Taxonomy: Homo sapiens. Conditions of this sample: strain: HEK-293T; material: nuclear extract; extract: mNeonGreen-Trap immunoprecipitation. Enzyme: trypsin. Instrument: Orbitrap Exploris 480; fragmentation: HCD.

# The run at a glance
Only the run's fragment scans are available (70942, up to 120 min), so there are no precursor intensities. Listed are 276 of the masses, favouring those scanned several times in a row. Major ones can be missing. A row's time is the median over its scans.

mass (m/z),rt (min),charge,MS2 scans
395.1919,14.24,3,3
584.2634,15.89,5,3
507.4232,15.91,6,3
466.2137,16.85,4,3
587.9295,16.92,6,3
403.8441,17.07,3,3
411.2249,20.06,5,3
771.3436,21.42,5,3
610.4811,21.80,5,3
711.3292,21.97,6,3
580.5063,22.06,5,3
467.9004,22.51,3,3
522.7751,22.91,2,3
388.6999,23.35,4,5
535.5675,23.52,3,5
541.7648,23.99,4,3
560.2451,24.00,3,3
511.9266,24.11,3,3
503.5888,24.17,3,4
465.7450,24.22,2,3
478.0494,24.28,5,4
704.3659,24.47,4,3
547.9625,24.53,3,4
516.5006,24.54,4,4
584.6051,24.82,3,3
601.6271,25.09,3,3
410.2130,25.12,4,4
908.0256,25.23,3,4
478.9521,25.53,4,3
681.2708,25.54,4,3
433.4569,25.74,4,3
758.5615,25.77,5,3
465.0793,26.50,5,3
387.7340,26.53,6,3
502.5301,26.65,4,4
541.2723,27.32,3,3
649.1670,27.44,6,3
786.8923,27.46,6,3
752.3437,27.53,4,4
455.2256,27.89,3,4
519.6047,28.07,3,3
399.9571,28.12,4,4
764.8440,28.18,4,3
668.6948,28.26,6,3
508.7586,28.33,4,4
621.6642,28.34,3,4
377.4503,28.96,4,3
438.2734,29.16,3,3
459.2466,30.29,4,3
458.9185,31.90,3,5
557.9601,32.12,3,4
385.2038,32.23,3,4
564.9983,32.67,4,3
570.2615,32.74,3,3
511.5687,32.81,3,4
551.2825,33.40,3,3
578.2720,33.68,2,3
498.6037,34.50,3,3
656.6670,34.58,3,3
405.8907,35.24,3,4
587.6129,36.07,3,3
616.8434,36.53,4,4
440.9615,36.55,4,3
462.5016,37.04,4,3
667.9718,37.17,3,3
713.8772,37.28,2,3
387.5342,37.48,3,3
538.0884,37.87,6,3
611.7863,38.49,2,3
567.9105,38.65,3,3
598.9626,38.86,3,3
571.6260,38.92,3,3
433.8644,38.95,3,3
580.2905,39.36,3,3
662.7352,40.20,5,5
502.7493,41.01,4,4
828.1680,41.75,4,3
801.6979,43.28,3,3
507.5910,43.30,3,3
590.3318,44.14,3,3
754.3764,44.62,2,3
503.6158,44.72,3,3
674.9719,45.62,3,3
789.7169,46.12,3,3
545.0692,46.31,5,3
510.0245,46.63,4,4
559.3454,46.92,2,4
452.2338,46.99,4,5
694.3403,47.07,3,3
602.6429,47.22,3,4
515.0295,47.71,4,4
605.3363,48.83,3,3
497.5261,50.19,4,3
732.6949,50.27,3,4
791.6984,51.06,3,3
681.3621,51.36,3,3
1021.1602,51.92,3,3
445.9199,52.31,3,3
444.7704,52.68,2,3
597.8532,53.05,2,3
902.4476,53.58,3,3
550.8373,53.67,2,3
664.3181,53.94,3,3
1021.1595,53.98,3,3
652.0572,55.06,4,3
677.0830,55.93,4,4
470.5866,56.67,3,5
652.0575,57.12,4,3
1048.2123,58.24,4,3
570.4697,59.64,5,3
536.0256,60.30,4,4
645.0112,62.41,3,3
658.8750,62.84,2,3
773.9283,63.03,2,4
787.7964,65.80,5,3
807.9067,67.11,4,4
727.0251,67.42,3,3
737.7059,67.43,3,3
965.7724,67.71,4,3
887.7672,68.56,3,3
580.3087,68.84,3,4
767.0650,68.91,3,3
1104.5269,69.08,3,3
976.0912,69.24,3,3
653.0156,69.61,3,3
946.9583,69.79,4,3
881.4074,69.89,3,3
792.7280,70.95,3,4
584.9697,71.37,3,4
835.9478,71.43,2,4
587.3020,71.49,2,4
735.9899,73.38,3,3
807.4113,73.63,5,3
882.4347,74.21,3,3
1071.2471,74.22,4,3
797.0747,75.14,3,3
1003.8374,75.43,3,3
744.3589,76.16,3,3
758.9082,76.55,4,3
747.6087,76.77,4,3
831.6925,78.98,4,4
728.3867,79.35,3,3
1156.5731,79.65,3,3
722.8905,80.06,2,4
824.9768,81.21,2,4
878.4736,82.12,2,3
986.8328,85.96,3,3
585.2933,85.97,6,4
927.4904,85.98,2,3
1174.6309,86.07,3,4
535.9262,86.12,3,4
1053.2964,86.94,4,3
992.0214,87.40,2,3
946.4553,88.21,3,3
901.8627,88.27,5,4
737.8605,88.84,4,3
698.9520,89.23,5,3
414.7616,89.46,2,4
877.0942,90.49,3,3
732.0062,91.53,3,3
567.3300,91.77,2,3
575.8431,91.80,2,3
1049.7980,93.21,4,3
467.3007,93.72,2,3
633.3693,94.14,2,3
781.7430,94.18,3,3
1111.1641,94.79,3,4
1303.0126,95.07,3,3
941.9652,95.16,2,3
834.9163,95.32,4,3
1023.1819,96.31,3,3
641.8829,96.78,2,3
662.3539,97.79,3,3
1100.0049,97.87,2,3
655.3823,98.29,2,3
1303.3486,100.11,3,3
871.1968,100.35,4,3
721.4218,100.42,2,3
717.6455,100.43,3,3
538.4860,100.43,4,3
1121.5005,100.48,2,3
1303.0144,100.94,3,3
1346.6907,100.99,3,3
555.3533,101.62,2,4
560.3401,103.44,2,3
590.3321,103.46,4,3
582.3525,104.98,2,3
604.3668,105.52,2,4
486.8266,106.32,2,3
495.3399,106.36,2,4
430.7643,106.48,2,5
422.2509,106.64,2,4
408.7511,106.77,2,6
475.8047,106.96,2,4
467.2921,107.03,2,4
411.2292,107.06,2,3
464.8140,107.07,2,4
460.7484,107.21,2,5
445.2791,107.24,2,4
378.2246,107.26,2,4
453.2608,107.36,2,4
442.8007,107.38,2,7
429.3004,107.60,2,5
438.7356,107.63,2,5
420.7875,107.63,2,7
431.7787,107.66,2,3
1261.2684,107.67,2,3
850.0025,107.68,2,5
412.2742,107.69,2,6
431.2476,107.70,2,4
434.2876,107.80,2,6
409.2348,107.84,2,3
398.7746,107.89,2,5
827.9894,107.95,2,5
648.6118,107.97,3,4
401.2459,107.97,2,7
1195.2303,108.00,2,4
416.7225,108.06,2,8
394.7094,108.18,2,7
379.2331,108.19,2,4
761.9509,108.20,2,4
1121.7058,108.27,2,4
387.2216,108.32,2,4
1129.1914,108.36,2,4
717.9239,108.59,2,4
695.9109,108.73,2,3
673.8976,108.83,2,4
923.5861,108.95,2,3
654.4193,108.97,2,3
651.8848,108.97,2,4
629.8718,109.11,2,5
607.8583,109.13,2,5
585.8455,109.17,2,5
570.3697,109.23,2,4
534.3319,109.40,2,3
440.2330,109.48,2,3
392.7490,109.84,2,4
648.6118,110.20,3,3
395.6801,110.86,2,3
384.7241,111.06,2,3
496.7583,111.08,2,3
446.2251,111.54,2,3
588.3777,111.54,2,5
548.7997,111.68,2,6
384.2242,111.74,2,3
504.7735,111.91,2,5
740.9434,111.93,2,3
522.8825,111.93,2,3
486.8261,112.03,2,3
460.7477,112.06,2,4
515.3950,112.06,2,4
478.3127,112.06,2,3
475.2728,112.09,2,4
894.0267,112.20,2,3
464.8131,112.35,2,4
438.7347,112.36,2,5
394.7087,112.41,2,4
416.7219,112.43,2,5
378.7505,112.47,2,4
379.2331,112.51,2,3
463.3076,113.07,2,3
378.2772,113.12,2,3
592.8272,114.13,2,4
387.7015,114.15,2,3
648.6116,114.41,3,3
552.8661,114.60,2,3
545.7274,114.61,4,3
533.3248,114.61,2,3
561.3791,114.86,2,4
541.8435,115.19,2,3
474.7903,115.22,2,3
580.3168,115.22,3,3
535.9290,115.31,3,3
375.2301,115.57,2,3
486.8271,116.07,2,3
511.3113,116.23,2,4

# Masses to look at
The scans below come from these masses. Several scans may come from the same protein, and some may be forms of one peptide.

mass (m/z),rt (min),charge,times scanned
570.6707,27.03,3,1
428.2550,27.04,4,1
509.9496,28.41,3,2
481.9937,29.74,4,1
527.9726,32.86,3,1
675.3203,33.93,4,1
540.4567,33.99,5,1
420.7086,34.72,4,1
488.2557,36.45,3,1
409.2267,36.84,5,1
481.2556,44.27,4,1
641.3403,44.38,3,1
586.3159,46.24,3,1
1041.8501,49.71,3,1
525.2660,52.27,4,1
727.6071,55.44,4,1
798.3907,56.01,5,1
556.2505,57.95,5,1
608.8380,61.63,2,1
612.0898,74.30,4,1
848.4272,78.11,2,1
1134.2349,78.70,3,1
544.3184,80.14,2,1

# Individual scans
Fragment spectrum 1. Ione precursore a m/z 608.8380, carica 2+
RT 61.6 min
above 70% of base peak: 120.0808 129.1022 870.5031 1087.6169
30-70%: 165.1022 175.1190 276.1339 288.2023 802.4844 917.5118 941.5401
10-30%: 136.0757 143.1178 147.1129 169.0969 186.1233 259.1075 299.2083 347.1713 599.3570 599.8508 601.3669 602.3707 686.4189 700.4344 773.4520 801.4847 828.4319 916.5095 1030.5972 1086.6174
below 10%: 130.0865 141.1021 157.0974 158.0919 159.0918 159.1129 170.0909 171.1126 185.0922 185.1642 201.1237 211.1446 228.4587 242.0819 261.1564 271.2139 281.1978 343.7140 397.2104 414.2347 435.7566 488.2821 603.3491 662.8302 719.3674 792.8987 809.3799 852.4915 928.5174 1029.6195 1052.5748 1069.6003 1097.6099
Assignment: FQAPSPSTLLR, very high, 99%
Protein: Integrator complex subunit 5 (INTS5, Q6P9B9)
Peak annotations: 870.5031 -> y8, 120.0808 -> immonium F, 276.1339 -> b2, 941.5401 -> y9, 175.1190 -> y1, 288.2023 -> y2, 686.4189 -> y6, 259.1075 -> b2-NH3, 347.1713 -> b3, 773.4520 -> y7, 169.0969 -> int AP, 343.7140 -> y6 2+, 141.1021 -> int AP-CO, 1069.6003 -> y10, 185.0922 -> int PS, 158.0919 -> y1-NH3, 1052.5748 -> y10-NH3, 852.4915 -> y8-H2O, 157.0974 -> int PS-CO, 435.7566 -> y8 2+

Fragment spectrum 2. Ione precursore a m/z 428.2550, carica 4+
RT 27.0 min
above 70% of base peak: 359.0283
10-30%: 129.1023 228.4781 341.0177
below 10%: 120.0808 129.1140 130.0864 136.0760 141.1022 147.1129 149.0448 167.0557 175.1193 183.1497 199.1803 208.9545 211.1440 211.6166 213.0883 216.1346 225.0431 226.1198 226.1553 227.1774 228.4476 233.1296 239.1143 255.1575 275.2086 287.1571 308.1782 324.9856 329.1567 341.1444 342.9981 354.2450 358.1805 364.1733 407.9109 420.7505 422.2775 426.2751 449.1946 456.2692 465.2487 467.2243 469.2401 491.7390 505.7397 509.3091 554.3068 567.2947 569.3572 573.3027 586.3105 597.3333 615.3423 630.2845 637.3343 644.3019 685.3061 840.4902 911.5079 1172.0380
Assignment: SKPLM[Oxidation]LIAPKPQDKK, high, 90%
Protein: Activity-dependent neuroprotector homeobox protein (ADNP, Q9H2P0)
Peak annotations: 129.1023 -> y1-H2O, 615.3423 -> y5, 147.1129 -> y1, 456.2692 -> y8 2+, 275.2086 -> y2, 130.0864 -> y1-NH3, 840.4902 -> y7, 573.3027 -> b5, 420.7505 -> y7 2+, 287.1571 -> b5 2+, 216.1346 -> b2, 509.3091 -> b5-CH4SO, 597.3333 -> y5-H2O, 308.1782 -> y5 2+, 426.2751 -> b4, 569.3572 -> y10 2+

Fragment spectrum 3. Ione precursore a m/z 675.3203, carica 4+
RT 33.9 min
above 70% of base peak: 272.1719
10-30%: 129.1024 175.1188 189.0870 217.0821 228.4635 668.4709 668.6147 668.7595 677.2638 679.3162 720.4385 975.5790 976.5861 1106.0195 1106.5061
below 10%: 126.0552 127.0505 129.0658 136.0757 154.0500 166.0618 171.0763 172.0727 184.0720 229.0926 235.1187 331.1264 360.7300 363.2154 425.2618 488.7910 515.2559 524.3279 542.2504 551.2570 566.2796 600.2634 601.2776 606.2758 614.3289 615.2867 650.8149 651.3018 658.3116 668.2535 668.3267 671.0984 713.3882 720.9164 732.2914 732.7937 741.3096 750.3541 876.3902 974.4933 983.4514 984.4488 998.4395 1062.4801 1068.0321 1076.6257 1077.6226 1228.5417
Assignment: SESGTDLREHSPSESEKEVVGADPR, high, 90%
Protein: Transcriptional repressor NF-X1 (NFX1, Q12986)
Peak annotations: 272.1719 -> y2, 189.0870 -> a2, 217.0821 -> b2, 175.1188 -> y1, 614.3289 -> y6, 515.2559 -> y5, 600.2634 -> b11 2+, 713.3882 -> y7

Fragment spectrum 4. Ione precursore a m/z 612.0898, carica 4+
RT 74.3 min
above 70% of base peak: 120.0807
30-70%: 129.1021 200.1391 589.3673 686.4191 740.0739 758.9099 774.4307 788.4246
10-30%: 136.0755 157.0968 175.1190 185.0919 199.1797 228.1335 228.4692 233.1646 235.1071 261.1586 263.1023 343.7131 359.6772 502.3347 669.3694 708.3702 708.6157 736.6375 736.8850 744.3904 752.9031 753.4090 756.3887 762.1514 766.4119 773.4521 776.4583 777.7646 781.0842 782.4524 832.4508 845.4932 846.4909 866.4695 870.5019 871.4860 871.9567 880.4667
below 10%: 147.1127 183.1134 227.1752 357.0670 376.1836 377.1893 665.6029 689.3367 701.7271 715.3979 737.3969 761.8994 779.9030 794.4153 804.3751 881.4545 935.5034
Compared with scan 1, the neutral mass is about 1228.67 Da heavier. The peaks in common include scan 1's y1, y6, y6 2+, y7 and y8.
Assignment: NIDRLGLFSGRFQAPSPSTLLR, very high, 99%
Protein: Integrator complex subunit 5 (INTS5, Q6P9B9)
Peak annotations: 120.0807 -> immonium F, 686.4191 -> y6, 740.0739 -> y20 3+, 200.1391 -> a2, 788.4246 -> b14 2+, 758.9099 -> y14 2+, 589.3673 -> y5, 235.1071 -> int FS, 175.1190 -> y1, 343.7131 -> y6 2+, 233.1646 -> int LF-CO, 773.4521 -> y7, 880.4667 -> b16 2+, 870.5019 -> y8, 753.4090 -> b13 2+ isotope, 752.9031 -> b13 2+, 832.4508 -> y15 2+, 782.4524 -> b7, 669.3694 -> b6, 157.0968 -> int PS-CO, 502.3347 -> y4, 261.1586 -> int LF, 185.0919 -> int PS, 199.1797 -> int LL-CO, 871.9567 -> b16-NH3 2+, 228.1335 -> b2, 744.3904 -> b13-NH3 2+, 777.7646 -> y21 3+, 701.7271 -> y19 3+, 779.9030 -> b14-NH3 2+, 227.1752 -> int LL, 715.3979 -> y13 2+

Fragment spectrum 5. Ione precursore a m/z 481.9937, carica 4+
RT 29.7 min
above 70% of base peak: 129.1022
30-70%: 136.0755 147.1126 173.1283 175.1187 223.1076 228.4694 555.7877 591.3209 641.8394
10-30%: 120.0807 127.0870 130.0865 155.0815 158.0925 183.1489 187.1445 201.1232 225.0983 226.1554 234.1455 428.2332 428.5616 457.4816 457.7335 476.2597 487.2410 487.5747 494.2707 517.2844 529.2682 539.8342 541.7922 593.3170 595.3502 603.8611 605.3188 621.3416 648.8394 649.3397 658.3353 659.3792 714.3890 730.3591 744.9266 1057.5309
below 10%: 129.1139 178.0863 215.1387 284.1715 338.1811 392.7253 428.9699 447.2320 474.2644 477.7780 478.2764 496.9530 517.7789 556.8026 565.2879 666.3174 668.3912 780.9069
Assignment: NNM[Oxidation]GPIPKDDLNERPAK, high, 90%
Protein: Transcriptional repressor NF-X1 (NFX1, Q12986)
Peak annotations: 129.1022 -> y1-H2O, 641.8394 -> y11 2+, 147.1126 -> y1, 130.0865 -> y1-NH3, 201.1232 -> y2-NH3, 428.2332 -> y11 3+, 593.3170 -> y10 2+, 714.3890 -> y6, 1057.5309 -> y9, 529.2682 -> y9 2+, 517.2844 -> y14 3+, 129.1139 -> immonium R

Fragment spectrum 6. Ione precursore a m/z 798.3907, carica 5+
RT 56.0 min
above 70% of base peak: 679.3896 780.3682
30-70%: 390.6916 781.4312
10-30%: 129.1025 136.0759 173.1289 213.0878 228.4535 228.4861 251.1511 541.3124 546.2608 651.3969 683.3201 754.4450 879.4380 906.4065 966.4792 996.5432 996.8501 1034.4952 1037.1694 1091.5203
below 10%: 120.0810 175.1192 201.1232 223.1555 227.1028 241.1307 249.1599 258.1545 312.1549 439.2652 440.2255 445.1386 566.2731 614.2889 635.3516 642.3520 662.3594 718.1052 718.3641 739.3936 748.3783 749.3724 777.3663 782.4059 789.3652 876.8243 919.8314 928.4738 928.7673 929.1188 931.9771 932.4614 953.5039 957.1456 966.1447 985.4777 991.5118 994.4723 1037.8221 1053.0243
Assignment: HLESFYEKPPPGLIKEDETKPEDCIPDVPGNEHAR via the M+1 peak, high, 90%
Protein: Retinitis pigmentosa 9 protein (RP9, Q8TA86)
Peak annotations: 780.3682 -> y7, 390.6916 -> y7 2+, 1091.5203 -> y10, 966.4792 -> b25 3+ isotope, 251.1511 -> b2, 136.0759 -> immonium Y, 683.3201 -> y6, 906.4065 -> b7, 1034.4952 -> b8, 546.2608 -> y10 2+, 879.4380 -> y8, 966.1447 -> b25 3+, 223.1555 -> a2, 777.3663 -> b6, 566.2731 -> b9 2+, 994.4723 -> y9, 312.1549 -> int PDV, 120.0810 -> immonium F, 445.1386 -> int PEDC, 175.1192 -> y1, 614.2889 -> b5, 440.2255 -> y8 2+, 748.3783 -> b13 2+

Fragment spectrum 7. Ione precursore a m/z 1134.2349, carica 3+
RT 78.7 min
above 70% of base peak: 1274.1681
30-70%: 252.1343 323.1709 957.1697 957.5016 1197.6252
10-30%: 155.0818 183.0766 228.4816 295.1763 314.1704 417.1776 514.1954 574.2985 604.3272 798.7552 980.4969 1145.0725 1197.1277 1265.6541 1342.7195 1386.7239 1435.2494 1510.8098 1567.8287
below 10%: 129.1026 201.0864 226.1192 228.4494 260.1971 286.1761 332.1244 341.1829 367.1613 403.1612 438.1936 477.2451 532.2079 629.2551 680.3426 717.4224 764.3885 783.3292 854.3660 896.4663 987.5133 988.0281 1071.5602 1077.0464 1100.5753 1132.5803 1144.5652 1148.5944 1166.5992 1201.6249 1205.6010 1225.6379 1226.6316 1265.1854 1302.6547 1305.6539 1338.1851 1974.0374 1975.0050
Assignment: [Acetyl]-SALCDPPGAPGPPGPAPATHGPAPLSAQELSQEIK, very high, 99%
Protein: Integrator complex subunit 5 (INTS5, Q6P9B9)
Peak annotations: 1274.1681 -> y26 2+, 957.5016 -> y8-NH3, 323.1709 -> int PPGA, 1197.6252 -> y24 2+ isotope, 252.1343 -> int PPG, 1197.1277 -> y24 2+, 314.1704 -> b3, 1435.2494 -> y30 2+, 1567.8287 -> y15, 1342.7195 -> y12, 183.0766 -> b2-H2O, 604.3272 -> y5, 1386.7239 -> y29 2+, 417.1776 -> b4, 1510.8098 -> y14, 155.0818 -> int PG, 1265.6541 -> y26-NH3 2+, 514.1954 -> b5-H2O, 783.3292 -> b8, 332.1244 -> int LCD, 987.5133 -> y19 2+, 286.1761 -> a3, 1148.5944 -> y23 2+, 629.2551 -> b6, 1225.6379 -> y25 2+, 854.3660 -> b9, 477.2451 -> int PPGAPG, 226.1192 -> int PGA, 403.1612 -> int ALCD, 717.4224 -> y6, 1132.5803 -> y10, 129.1026 -> y1-H2O, 260.1971 -> y2, 1974.0374 -> y19, 532.2079 -> b5, 201.0864 -> b2, 1071.5602 -> y21 2+, 367.1613 -> int DPPG, 341.1829 -> int APAT, 1338.1851 -> y28 2+

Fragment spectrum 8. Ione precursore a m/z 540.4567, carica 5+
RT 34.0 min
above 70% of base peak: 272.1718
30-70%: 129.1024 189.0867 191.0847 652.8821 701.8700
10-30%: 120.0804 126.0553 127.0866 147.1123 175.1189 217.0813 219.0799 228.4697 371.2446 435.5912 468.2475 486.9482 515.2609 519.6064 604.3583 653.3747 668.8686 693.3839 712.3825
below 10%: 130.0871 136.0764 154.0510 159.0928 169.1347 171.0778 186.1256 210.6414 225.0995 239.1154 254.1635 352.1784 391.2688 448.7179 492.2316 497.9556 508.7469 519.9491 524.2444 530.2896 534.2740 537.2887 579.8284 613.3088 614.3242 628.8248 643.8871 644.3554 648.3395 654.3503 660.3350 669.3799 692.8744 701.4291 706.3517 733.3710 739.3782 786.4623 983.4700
The same neutral mass as scan 3, at another charge and at about the same time. The peaks in common include scan 3's b2, y1, y2, y5 and y6.
Assignment: SESGTDLREHSPSESEKEVVGADPR, low, 60%
Protein: Transcriptional repressor NF-X1 (NFX1, Q12986), if the peptide is right
Peak annotations: 272.1718 -> y2, 189.0867 -> a2, 217.0813 -> b2, 175.1189 -> y1, 515.2609 -> y5, 614.3242 -> y6, 254.1635 -> y2-H2O

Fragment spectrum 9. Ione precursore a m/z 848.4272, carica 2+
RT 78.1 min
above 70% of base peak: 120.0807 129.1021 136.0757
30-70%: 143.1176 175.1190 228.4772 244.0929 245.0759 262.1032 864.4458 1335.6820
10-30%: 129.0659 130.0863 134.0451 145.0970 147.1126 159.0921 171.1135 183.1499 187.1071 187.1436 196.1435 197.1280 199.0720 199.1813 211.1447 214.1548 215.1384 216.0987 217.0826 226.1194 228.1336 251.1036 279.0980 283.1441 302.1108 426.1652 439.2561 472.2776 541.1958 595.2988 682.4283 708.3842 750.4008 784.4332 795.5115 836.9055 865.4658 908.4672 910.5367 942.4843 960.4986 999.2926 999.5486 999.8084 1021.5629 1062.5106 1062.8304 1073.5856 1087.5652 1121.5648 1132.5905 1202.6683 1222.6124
Assignment: ITKEPIIDYFDVQD, very high, 99%
Protein: Transcriptional repressor NF-X1 (NFX1, Q12986)
Peak annotations: 136.0757 -> immonium Y, 120.0807 -> immonium F, 244.0929 -> y2-H2O, 245.0759 -> y2-NH3, 262.1032 -> y2, 1335.6820 -> b11, 197.1280 -> b2-H2O, 472.2776 -> b4, 215.1384 -> b2, 426.1652 -> int DYF, 187.1436 -> a2, 910.5367 -> b8, 439.2561 -> int PIID, 541.1958 -> int DYFD, 1073.5856 -> b9, 134.0451 -> y1

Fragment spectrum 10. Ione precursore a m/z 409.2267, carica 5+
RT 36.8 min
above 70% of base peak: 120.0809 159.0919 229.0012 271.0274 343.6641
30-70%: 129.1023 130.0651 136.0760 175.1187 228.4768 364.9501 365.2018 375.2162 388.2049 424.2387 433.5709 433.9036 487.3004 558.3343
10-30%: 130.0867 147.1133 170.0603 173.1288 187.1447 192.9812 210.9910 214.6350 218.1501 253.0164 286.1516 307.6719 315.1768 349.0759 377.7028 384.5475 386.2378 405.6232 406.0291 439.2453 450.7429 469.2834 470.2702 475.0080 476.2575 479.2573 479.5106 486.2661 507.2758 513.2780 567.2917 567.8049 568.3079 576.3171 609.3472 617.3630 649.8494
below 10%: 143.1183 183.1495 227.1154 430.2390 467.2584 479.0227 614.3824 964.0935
Assignment: RREEDVRPIFWASRPK, high, 90%
Protein: Methylenetetrahydrofolate reductase (NADPH) (MTHFR, P42898)
Peak annotations: 159.0919 -> immonium W, 120.0809 -> immonium F, 343.6641 -> b5 2+, 487.3004 -> y4, 558.3343 -> y5, 424.2387 -> b3-H2O, 433.9036 -> b10 3+ isotope, 129.1023 -> y1-H2O, 433.5709 -> b10 3+, 384.5475 -> b9 3+, 147.1133 -> y1, 130.0867 -> y1-NH3, 649.8494 -> b10 2+, 315.1768 -> int ASR, 568.3079 -> b9-NH3 2+ isotope, 286.1516 -> b4 2+, 567.8049 -> b9-NH3 2+, 405.6232 -> precursor-H2O 5+, 470.2702 -> y4-NH3, 469.2834 -> y4-H2O, 576.3171 -> b9 2+

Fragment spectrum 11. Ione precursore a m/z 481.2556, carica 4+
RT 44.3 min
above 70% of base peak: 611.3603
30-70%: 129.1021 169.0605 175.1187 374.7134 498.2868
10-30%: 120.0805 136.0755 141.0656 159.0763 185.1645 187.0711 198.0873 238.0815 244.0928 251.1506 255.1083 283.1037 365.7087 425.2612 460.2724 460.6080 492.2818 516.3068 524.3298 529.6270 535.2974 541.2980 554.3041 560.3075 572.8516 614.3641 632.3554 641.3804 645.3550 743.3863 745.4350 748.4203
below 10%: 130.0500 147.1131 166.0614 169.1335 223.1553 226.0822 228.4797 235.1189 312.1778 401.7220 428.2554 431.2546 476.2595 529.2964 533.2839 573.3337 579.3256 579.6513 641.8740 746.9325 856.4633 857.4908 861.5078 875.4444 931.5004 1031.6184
Assignment: EGGGEGGPHLAVLHSVLHR, very high, 99%
Protein: Integrator complex subunit 5 (INTS5, Q6P9B9)
Peak annotations: 611.3603 -> y5, 169.0605 -> b2-H2O, 498.2868 -> y14 3+, 175.1187 -> y1, 374.7134 -> y6 2+, 748.4203 -> y6, 524.3298 -> y4, 187.0711 -> b2, 425.2612 -> y3, 572.8516 -> y10 2+, 365.7087 -> y6-H2O 2+, 159.0763 -> a2, 244.0928 -> b3, 516.3068 -> y9 2+, 283.1037 -> b4-H2O, 251.1506 -> int HL, 560.3075 -> y16 3+, 460.6080 -> y12 3+ isotope, 460.2724 -> y12 3+, 541.2980 -> y15 3+, 641.3804 -> y11 2+, 312.1778 -> y2, 746.9325 -> y14 2+, 1031.6184 -> y9, 235.1189 -> int PH, 861.5078 -> y7, 226.0822 -> b3-H2O, 223.1553 -> int HL-CO, 431.2546 -> y7 2+

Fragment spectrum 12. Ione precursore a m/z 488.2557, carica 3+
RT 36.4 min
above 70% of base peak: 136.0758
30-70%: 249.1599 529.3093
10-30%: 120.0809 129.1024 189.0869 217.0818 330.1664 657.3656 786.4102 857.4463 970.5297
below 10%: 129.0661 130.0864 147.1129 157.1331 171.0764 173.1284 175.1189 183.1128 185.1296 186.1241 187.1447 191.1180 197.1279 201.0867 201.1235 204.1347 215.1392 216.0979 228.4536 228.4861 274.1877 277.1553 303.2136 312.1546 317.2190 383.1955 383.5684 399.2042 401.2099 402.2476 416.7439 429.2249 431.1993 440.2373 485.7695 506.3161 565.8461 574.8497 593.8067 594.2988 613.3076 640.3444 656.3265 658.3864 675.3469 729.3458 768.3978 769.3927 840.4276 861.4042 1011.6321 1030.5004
Assignment: YLSELAEQPERK, very high, 99%
Protein: Histone acetyltransferase KAT8 (KAT8, Q9H7Z6)
Peak annotations: 136.0758 -> immonium Y, 249.1599 -> a2, 529.3093 -> y4, 217.0818 -> int SE, 857.4463 -> y7, 129.1024 -> y1-H2O, 786.4102 -> y6, 330.1664 -> int LSE, 657.3656 -> y5, 189.0869 -> int SE-CO, 970.5297 -> y8, 593.8067 -> y10 2+, 173.1284 -> int LS-CO, 130.0864 -> y1-NH3, 147.1129 -> y1, 201.1235 -> int LS, 485.7695 -> y8 2+, 312.1546 -> int LSE-H2O, 277.1553 -> b2, 429.2249 -> y7 2+, 303.2136 -> y2, 183.1128 -> int LS-H2O, 201.0867 -> int AE, 640.3444 -> y5-NH3, 185.1296 -> int LA, 840.4276 -> y7-NH3, 157.1331 -> int LA-CO, 768.3978 -> y6-H2O

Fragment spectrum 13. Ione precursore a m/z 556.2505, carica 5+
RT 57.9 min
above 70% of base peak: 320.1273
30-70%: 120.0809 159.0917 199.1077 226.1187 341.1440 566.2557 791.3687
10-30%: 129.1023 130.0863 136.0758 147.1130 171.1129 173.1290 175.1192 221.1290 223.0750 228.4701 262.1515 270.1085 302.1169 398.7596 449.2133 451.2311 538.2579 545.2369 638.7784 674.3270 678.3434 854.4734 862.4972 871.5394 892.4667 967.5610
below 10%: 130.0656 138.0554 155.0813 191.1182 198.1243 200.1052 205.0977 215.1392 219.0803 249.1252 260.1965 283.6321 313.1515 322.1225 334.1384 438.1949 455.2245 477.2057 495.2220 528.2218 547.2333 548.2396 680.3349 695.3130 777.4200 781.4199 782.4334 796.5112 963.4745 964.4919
Assignment: VKHEMDFDAEWLFENHDEKDSR, low, 60%
Protein: Activity-dependent neuroprotector homeobox protein (ADNP, Q9H2P0), if the peptide is right
Peak annotations: 120.0809 -> immonium F, 159.0917 -> immonium W, 262.1515 -> y2, 638.7784 -> y10 2+, 175.1192 -> y1, 695.3130 -> y11 2+

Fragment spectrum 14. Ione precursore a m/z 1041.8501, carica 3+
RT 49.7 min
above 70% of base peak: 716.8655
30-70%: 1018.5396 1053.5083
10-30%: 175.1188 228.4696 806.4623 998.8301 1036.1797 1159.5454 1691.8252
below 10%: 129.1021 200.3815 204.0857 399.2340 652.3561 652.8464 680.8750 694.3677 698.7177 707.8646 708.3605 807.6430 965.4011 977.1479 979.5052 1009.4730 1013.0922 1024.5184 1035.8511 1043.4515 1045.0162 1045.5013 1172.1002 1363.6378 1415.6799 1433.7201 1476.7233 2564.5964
Assignment: ELRPQGSARPQPDPNAEFDPDLPGGGLHR, low, 60%
Protein: Zinc finger protein 593 (ZNF593, O00488), if the peptide is right
Peak annotations: 716.8655 -> b13 2+, 1018.5396 -> y10, 1053.5083 -> b19 2+, 1691.8252 -> y16, 806.4623 -> y8, 1036.1797 -> precursor-NH3 3+, 998.8301 -> y28 3+, 175.1188 -> y1, 1159.5454 -> b21 2+, 1035.8511 -> precursor-H2O 3+, 708.3605 -> b13-NH3 2+, 399.2340 -> b3, 707.8646 -> b13-H2O 2+, 1415.6799 -> b13-NH3

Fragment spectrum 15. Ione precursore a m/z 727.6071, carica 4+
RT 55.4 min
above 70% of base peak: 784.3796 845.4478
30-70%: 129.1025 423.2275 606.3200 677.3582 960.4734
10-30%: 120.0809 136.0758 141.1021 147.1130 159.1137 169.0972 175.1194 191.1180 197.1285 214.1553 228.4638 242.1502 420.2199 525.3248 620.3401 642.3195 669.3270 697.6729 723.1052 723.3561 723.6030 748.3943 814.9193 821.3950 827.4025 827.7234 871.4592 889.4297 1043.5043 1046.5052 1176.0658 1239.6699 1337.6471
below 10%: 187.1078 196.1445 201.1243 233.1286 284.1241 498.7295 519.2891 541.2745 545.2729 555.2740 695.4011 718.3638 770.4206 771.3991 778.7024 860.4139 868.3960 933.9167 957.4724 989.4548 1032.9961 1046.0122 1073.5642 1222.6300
Assignment: QLSVEPYSQEEAERAAGMGSYVPPRR, high, 90%
Protein: Zinc finger protein 593 (ZNF593, O00488)
Peak annotations: 784.3796 -> y21 3+, 723.3561 -> precursor-NH3 4+, 214.1553 -> a2, 723.6030 -> precursor-NH3 4+ isotope, 175.1194 -> y1, 136.0758 -> immonium Y, 889.4297 -> y24 3+, 827.4025 -> y22 3+, 723.1052 -> precursor-H2O 4+, 242.1502 -> b2, 1046.5052 -> y19 2+ isotope, 525.3248 -> y4, 1176.0658 -> y21 2+, 697.6729 -> y19 3+, 860.4139 -> y23 3+, 1046.0122 -> y19 2+

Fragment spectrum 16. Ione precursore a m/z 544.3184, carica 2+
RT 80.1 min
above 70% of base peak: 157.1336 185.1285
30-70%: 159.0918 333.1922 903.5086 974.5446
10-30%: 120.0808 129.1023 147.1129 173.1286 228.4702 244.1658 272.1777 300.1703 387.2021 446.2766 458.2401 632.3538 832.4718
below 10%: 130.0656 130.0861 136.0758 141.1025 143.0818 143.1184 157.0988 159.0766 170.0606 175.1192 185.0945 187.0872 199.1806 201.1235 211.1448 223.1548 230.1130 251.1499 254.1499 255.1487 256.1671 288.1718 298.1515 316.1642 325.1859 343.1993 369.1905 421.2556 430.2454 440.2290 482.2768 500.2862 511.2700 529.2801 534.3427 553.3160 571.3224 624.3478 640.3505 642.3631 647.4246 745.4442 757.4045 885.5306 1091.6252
Assignment: LAASLWLWK, very high, 99%
Protein: Activity-dependent neuroprotector homeobox protein (ADNP, Q9H2P0)
Peak annotations: 157.1336 -> a2, 185.1285 -> b2, 903.5086 -> y7, 333.1922 -> y2, 159.0918 -> immonium W, 974.5446 -> y8, 446.2766 -> y3, 832.4718 -> y6, 632.3538 -> y4, 147.1129 -> y1, 300.1703 -> int LW, 458.2401 -> int ASLW, 129.1023 -> y1-H2O, 387.2021 -> int SLW, 272.1777 -> int LW-CO, 173.1286 -> int SL-CO, 745.4442 -> y5, 642.3631 -> b6, 325.1859 -> b4-H2O, 130.0861 -> y1-NH3, 500.2862 -> int SLWL, 201.1235 -> int SL, 256.1671 -> b3, 316.1642 -> y2-NH3, 343.1993 -> b4, 369.1905 -> int SLW-H2O, 624.3478 -> b6-H2O, 143.0818 -> int AA, 159.0766 -> int AS, 230.1130 -> int AAS

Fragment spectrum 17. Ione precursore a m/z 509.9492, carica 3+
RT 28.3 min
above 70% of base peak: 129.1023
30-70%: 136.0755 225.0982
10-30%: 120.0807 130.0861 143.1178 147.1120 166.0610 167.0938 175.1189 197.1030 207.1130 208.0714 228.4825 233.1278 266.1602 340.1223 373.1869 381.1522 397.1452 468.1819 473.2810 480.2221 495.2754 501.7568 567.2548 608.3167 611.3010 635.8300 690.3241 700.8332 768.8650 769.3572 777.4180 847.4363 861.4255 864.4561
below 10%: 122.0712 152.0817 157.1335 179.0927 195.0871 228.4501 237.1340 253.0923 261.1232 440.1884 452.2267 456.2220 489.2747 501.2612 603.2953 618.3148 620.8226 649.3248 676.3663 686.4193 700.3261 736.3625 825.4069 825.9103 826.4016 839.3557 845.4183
Assignment: TRDQNRAPSLTLR, high, 90%
Protein: TLC domain-containing protein 3A (TLCD3A, Q8TBR7)
Peak annotations: 175.1189 -> y1, 373.1869 -> b3, 686.4193 -> y6, 620.8226 -> b11 2+, 825.4069 -> b7-NH3

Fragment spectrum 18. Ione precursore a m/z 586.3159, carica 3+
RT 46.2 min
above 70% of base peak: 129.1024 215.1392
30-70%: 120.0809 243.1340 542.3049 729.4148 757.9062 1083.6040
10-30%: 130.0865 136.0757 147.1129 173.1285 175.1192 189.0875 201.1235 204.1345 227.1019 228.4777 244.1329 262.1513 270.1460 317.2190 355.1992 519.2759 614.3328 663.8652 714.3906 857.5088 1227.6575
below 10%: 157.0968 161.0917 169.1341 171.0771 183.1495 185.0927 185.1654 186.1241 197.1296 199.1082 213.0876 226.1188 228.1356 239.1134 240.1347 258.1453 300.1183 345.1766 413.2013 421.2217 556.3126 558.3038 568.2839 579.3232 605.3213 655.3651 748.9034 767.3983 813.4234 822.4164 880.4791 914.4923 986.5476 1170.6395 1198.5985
Assignment: LESTVGSPEKPLSDLGK, very high, 99%
Protein: Histone acetyltransferase KAT8 (KAT8, Q9H7Z6)
Peak annotations: 215.1392 -> a2, 129.1024 -> y1-H2O, 729.4148 -> y7, 1083.6040 -> y10, 243.1340 -> b2, 757.9062 -> y15 2+, 542.3049 -> y10 2+, 204.1345 -> y2, 1227.6575 -> y12, 147.1129 -> y1, 317.2190 -> y3, 201.1235 -> int TV, 614.3328 -> y12 2+, 355.1992 -> int PEK, 663.8652 -> y13 2+, 130.0865 -> y1-NH3, 189.0875 -> int ST, 857.5088 -> y8, 227.1019 -> int PE, 173.1285 -> int TV-CO, 519.2759 -> y5, 714.3906 -> y14 2+, 157.0968 -> int VG, 161.0917 -> int ST-CO, 186.1241 -> y2-H2O, 413.2013 -> b4-H2O, 240.1347 -> int EK-H2O, 605.3213 -> y12-H2O 2+, 813.4234 -> y16-H2O 2+, 748.9034 -> y15-H2O 2+, 345.1766 -> int STVG, 199.1082 -> int PE-CO, 171.0771 -> int ST-H2O, 185.0927 -> int SP, 1170.6395 -> y11, 986.5476 -> y9, 258.1453 -> int EK

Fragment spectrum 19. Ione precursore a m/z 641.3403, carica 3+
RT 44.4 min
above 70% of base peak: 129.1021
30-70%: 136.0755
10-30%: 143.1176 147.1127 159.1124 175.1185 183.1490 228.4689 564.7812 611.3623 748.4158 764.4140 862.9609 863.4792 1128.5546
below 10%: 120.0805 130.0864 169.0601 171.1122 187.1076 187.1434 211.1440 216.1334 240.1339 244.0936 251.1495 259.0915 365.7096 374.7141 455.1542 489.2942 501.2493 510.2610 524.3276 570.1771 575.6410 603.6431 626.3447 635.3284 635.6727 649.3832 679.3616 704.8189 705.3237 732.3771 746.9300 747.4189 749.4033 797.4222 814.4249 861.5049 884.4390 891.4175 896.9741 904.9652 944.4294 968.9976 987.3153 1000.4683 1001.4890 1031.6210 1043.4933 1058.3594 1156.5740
Same neutral mass as scan 11, at another charge and at about the same time. Recurring here: scan 11's y1, y4, y5, y6, y6 2+, y7, y9 and y14 2+.
Assignment: EGGGEGGPHLAVLHSVLHR, very high, 99%
Protein: Integrator complex subunit 5 (INTS5, Q6P9B9)
Peak annotations: 611.3623 -> y5, 175.1185 -> y1, 748.4158 -> y6, 746.9300 -> y14 2+, 635.3284 -> precursor-H2O 3+, 169.0601 -> b2-H2O, 374.7141 -> y6 2+, 1031.6210 -> y9, 635.6727 -> precursor-NH3 3+, 1043.4933 -> b12-H2O, 1156.5740 -> b13-H2O, 944.4294 -> b11-H2O, 896.9741 -> y18 2+, 524.3276 -> y4, 244.0936 -> b3, 365.7096 -> y6-H2O 2+, 861.5049 -> y7

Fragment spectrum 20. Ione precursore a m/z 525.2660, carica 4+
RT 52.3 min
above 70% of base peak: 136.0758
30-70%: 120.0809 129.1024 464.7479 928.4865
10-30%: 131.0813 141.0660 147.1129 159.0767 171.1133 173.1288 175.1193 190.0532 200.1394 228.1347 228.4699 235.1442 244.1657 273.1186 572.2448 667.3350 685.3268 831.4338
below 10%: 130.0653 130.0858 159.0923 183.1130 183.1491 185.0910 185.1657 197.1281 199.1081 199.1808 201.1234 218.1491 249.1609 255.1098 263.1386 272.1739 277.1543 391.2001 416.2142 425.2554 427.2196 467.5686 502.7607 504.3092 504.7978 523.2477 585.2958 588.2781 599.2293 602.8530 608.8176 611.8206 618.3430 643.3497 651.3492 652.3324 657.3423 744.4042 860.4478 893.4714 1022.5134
Assignment: IKNNDYQSIEELKDNFK, high, 90%
Protein: Bromodomain-containing protein 7 (BRD7, Q9NPI1)
Peak annotations: 136.0758 -> immonium Y, 129.1024 -> y1-H2O, 120.0809 -> immonium F, 147.1129 -> y1, 667.3350 -> y11-NH3 2+, 585.2958 -> b5, 130.0858 -> y1-NH3, 651.3492 -> y5, 1022.5134 -> y8, 391.2001 -> y3-NH3, 611.8206 -> y10 2+, 893.4714 -> y7, 277.1543 -> y2-NH3, 523.2477 -> y4, 502.7607 -> y8-H2O 2+
Probably mixed in: GTNIYVPSSYHLPK/3 at m/z 525.94, with 159.0767 -> b2, 244.1657 -> y2, 273.1186 -> b3, 744.4042 -> y6, 831.4338 -> y7, 928.4865 -> y8

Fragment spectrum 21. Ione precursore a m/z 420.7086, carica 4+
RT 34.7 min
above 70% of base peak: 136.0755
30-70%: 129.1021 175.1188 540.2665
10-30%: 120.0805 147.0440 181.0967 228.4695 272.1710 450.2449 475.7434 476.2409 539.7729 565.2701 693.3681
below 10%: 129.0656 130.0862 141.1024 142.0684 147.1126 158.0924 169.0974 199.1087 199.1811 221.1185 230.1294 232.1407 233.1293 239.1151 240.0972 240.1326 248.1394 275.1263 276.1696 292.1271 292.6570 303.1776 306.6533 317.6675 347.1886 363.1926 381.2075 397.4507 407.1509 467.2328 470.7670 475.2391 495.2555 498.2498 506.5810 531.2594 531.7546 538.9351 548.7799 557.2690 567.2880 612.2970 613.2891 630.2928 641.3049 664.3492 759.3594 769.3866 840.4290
Assignment: AAREEQPEKDFFGR, high, 90%
Protein: Chromosome transmission fidelity protein 18 homolog (CHTF18, Q8WVB6)
Peak annotations: 175.1188 -> y1, 120.0805 -> immonium F, 498.2498 -> y8 2+, 641.3049 -> y5, 557.2690 -> b5, 232.1407 -> y2, 158.0924 -> y1-NH3

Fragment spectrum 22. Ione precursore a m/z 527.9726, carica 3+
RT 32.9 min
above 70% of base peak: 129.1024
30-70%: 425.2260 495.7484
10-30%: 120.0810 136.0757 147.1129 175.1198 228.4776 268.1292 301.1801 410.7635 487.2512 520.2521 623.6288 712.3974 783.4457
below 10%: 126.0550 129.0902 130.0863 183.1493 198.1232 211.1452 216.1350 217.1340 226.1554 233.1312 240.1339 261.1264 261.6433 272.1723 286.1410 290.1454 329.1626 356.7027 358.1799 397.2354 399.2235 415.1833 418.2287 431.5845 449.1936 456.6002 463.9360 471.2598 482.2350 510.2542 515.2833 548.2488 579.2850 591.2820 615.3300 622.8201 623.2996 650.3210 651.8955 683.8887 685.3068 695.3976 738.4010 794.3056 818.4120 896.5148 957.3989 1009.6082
Relative to scan 2, the neutral mass is about 128.09 Da lighter. The peaks in common include that scan's b2 and y1. Moved by the same mass, divided by the ion's charge: that scan's y5 to 487.2512 (y4 here), y7 to 712.3974 (y6 here), y7 2+ to 356.7027 (y6 2+ here).
Assignment: SKPLM[Oxidation]LIAPKPQDK, very high, 99%
Protein: Activity-dependent neuroprotector homeobox protein (ADNP, Q9H2P0)
Peak annotations: 129.1024 -> y1-H2O, 487.2512 -> y4, 783.4457 -> y7, 712.3974 -> y6, 147.1129 -> y1, 216.1350 -> b2, 683.8887 -> y12 2+, 896.5148 -> y8, 651.8955 -> b12-H2O 2+, 130.0863 -> y1-NH3, 356.7027 -> y6 2+, 1009.6082 -> y9, 198.1232 -> b2-H2O

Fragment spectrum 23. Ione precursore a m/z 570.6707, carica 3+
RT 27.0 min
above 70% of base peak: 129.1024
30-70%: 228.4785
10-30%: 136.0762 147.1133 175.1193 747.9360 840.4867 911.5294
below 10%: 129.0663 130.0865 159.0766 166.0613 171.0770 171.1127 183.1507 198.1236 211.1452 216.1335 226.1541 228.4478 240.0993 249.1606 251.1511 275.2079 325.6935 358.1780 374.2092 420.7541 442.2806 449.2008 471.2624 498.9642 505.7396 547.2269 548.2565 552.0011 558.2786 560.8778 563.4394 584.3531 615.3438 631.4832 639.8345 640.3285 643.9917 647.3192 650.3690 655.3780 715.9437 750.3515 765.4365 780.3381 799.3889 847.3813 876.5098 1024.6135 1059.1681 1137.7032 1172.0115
Same neutral mass as scan 2, in a different charge state and at about the same time. Shared peaks include scan 2's b2, y1, y2, y5, y7 and y7 2+.
Assignment: SKPLM[Oxidation]LIAPKPQDKK, very high, 99%
Protein: Activity-dependent neuroprotector homeobox protein (ADNP, Q9H2P0)
Peak annotations: 129.1024 -> y1-H2O, 147.1133 -> y1, 840.4867 -> y7, 747.9360 -> y13 2+, 911.5294 -> y8, 615.3438 -> y5, 715.9437 -> y13-CH4SO 2+, 275.2079 -> y2, 130.0865 -> y1-NH3, 216.1335 -> b2, 1024.6135 -> y9, 498.9642 -> y13 3+, 420.7541 -> y7 2+, 198.1236 -> b2-H2O, 1137.7032 -> y10

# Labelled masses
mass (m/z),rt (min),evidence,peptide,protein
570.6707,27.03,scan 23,SKPLM[Oxidation]LIAPKPQDKK,ADNP
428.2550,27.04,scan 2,SKPLM[Oxidation]LIAPKPQDKK,ADNP
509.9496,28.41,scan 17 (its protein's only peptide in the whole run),TRDQNRAPSLTLR,TLCD3A (rests on one peptide)
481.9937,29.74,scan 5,NNM[Oxidation]GPIPKDDLNERPAK,NFX1
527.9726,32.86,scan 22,SKPLM[Oxidation]LIAPKPQDK,ADNP
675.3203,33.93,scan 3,SESGTDLREHSPSESEKEVVGADPR,NFX1
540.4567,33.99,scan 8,SESGTDLREHSPSESEKEVVGADPR (uncertain),"NFX1, if the peptide is right"
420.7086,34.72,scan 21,AAREEQPEKDFFGR,CHTF18
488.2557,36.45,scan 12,YLSELAEQPERK,KAT8
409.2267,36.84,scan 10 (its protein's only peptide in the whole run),RREEDVRPIFWASRPK,MTHFR (rests on one peptide)
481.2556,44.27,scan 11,EGGGEGGPHLAVLHSVLHR,INTS5
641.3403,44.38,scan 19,EGGGEGGPHLAVLHSVLHR,INTS5
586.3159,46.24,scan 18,LESTVGSPEKPLSDLGK,KAT8
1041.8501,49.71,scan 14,ELRPQGSARPQPDPNAEFDPDLPGGGLHR (uncertain),"ZNF593, if the peptide is right"
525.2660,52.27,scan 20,IKNNDYQSIEELKDNFK,BRD7
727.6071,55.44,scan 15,QLSVEPYSQEEAERAAGMGSYVPPRR,ZNF593
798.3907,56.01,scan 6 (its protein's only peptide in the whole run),HLESFYEKPPPGLIKEDETKPEDCIPDVPGNEHAR via the M+1 peak,RP9 (rests on one peptide)
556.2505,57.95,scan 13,VKHEMDFDAEWLFENHDEKDSR (uncertain),"ADNP, if the peptide is right"
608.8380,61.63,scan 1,FQAPSPSTLLR,INTS5
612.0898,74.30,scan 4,NIDRLGLFSGRFQAPSPSTLLR,INTS5
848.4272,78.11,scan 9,ITKEPIIDYFDVQD,NFX1
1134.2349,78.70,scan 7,[Acetyl]-SALCDPPGAPGPPGPAPATHGPAPLSAQELSQEIK,INTS5
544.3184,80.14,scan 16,LAASLWLWK,ADNP

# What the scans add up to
- Scans 1, 4, 7, 11 and 19: 4 peptides of Integrator complex subunit 5 (INTS5, Q6P9B9). These scans cover residues 2-36 and 976-1016 of its 1019 residues.
- Scans 2, 16, 22 and 23: 3 peptides of Activity-dependent neuroprotector homeobox protein (ADNP, Q9H2P0). These scans cover residues 265-279 and 789-797 of its 1102 residues. Scan 13 may belong here too.
- Scans 3, 5 and 9: 3 peptides of Transcriptional repressor NF-X1 (NFX1, Q12986). These scans cover residues 140-164, 276-292 and 1107-1120 of its 1120 residues. Scan 8 may belong here too.
- Scans 12 and 18: 2 peptides of Histone acetyltransferase KAT8 (KAT8, Q9H7Z6). These scans cover residues 126-137 and 342-358 of its 458 residues.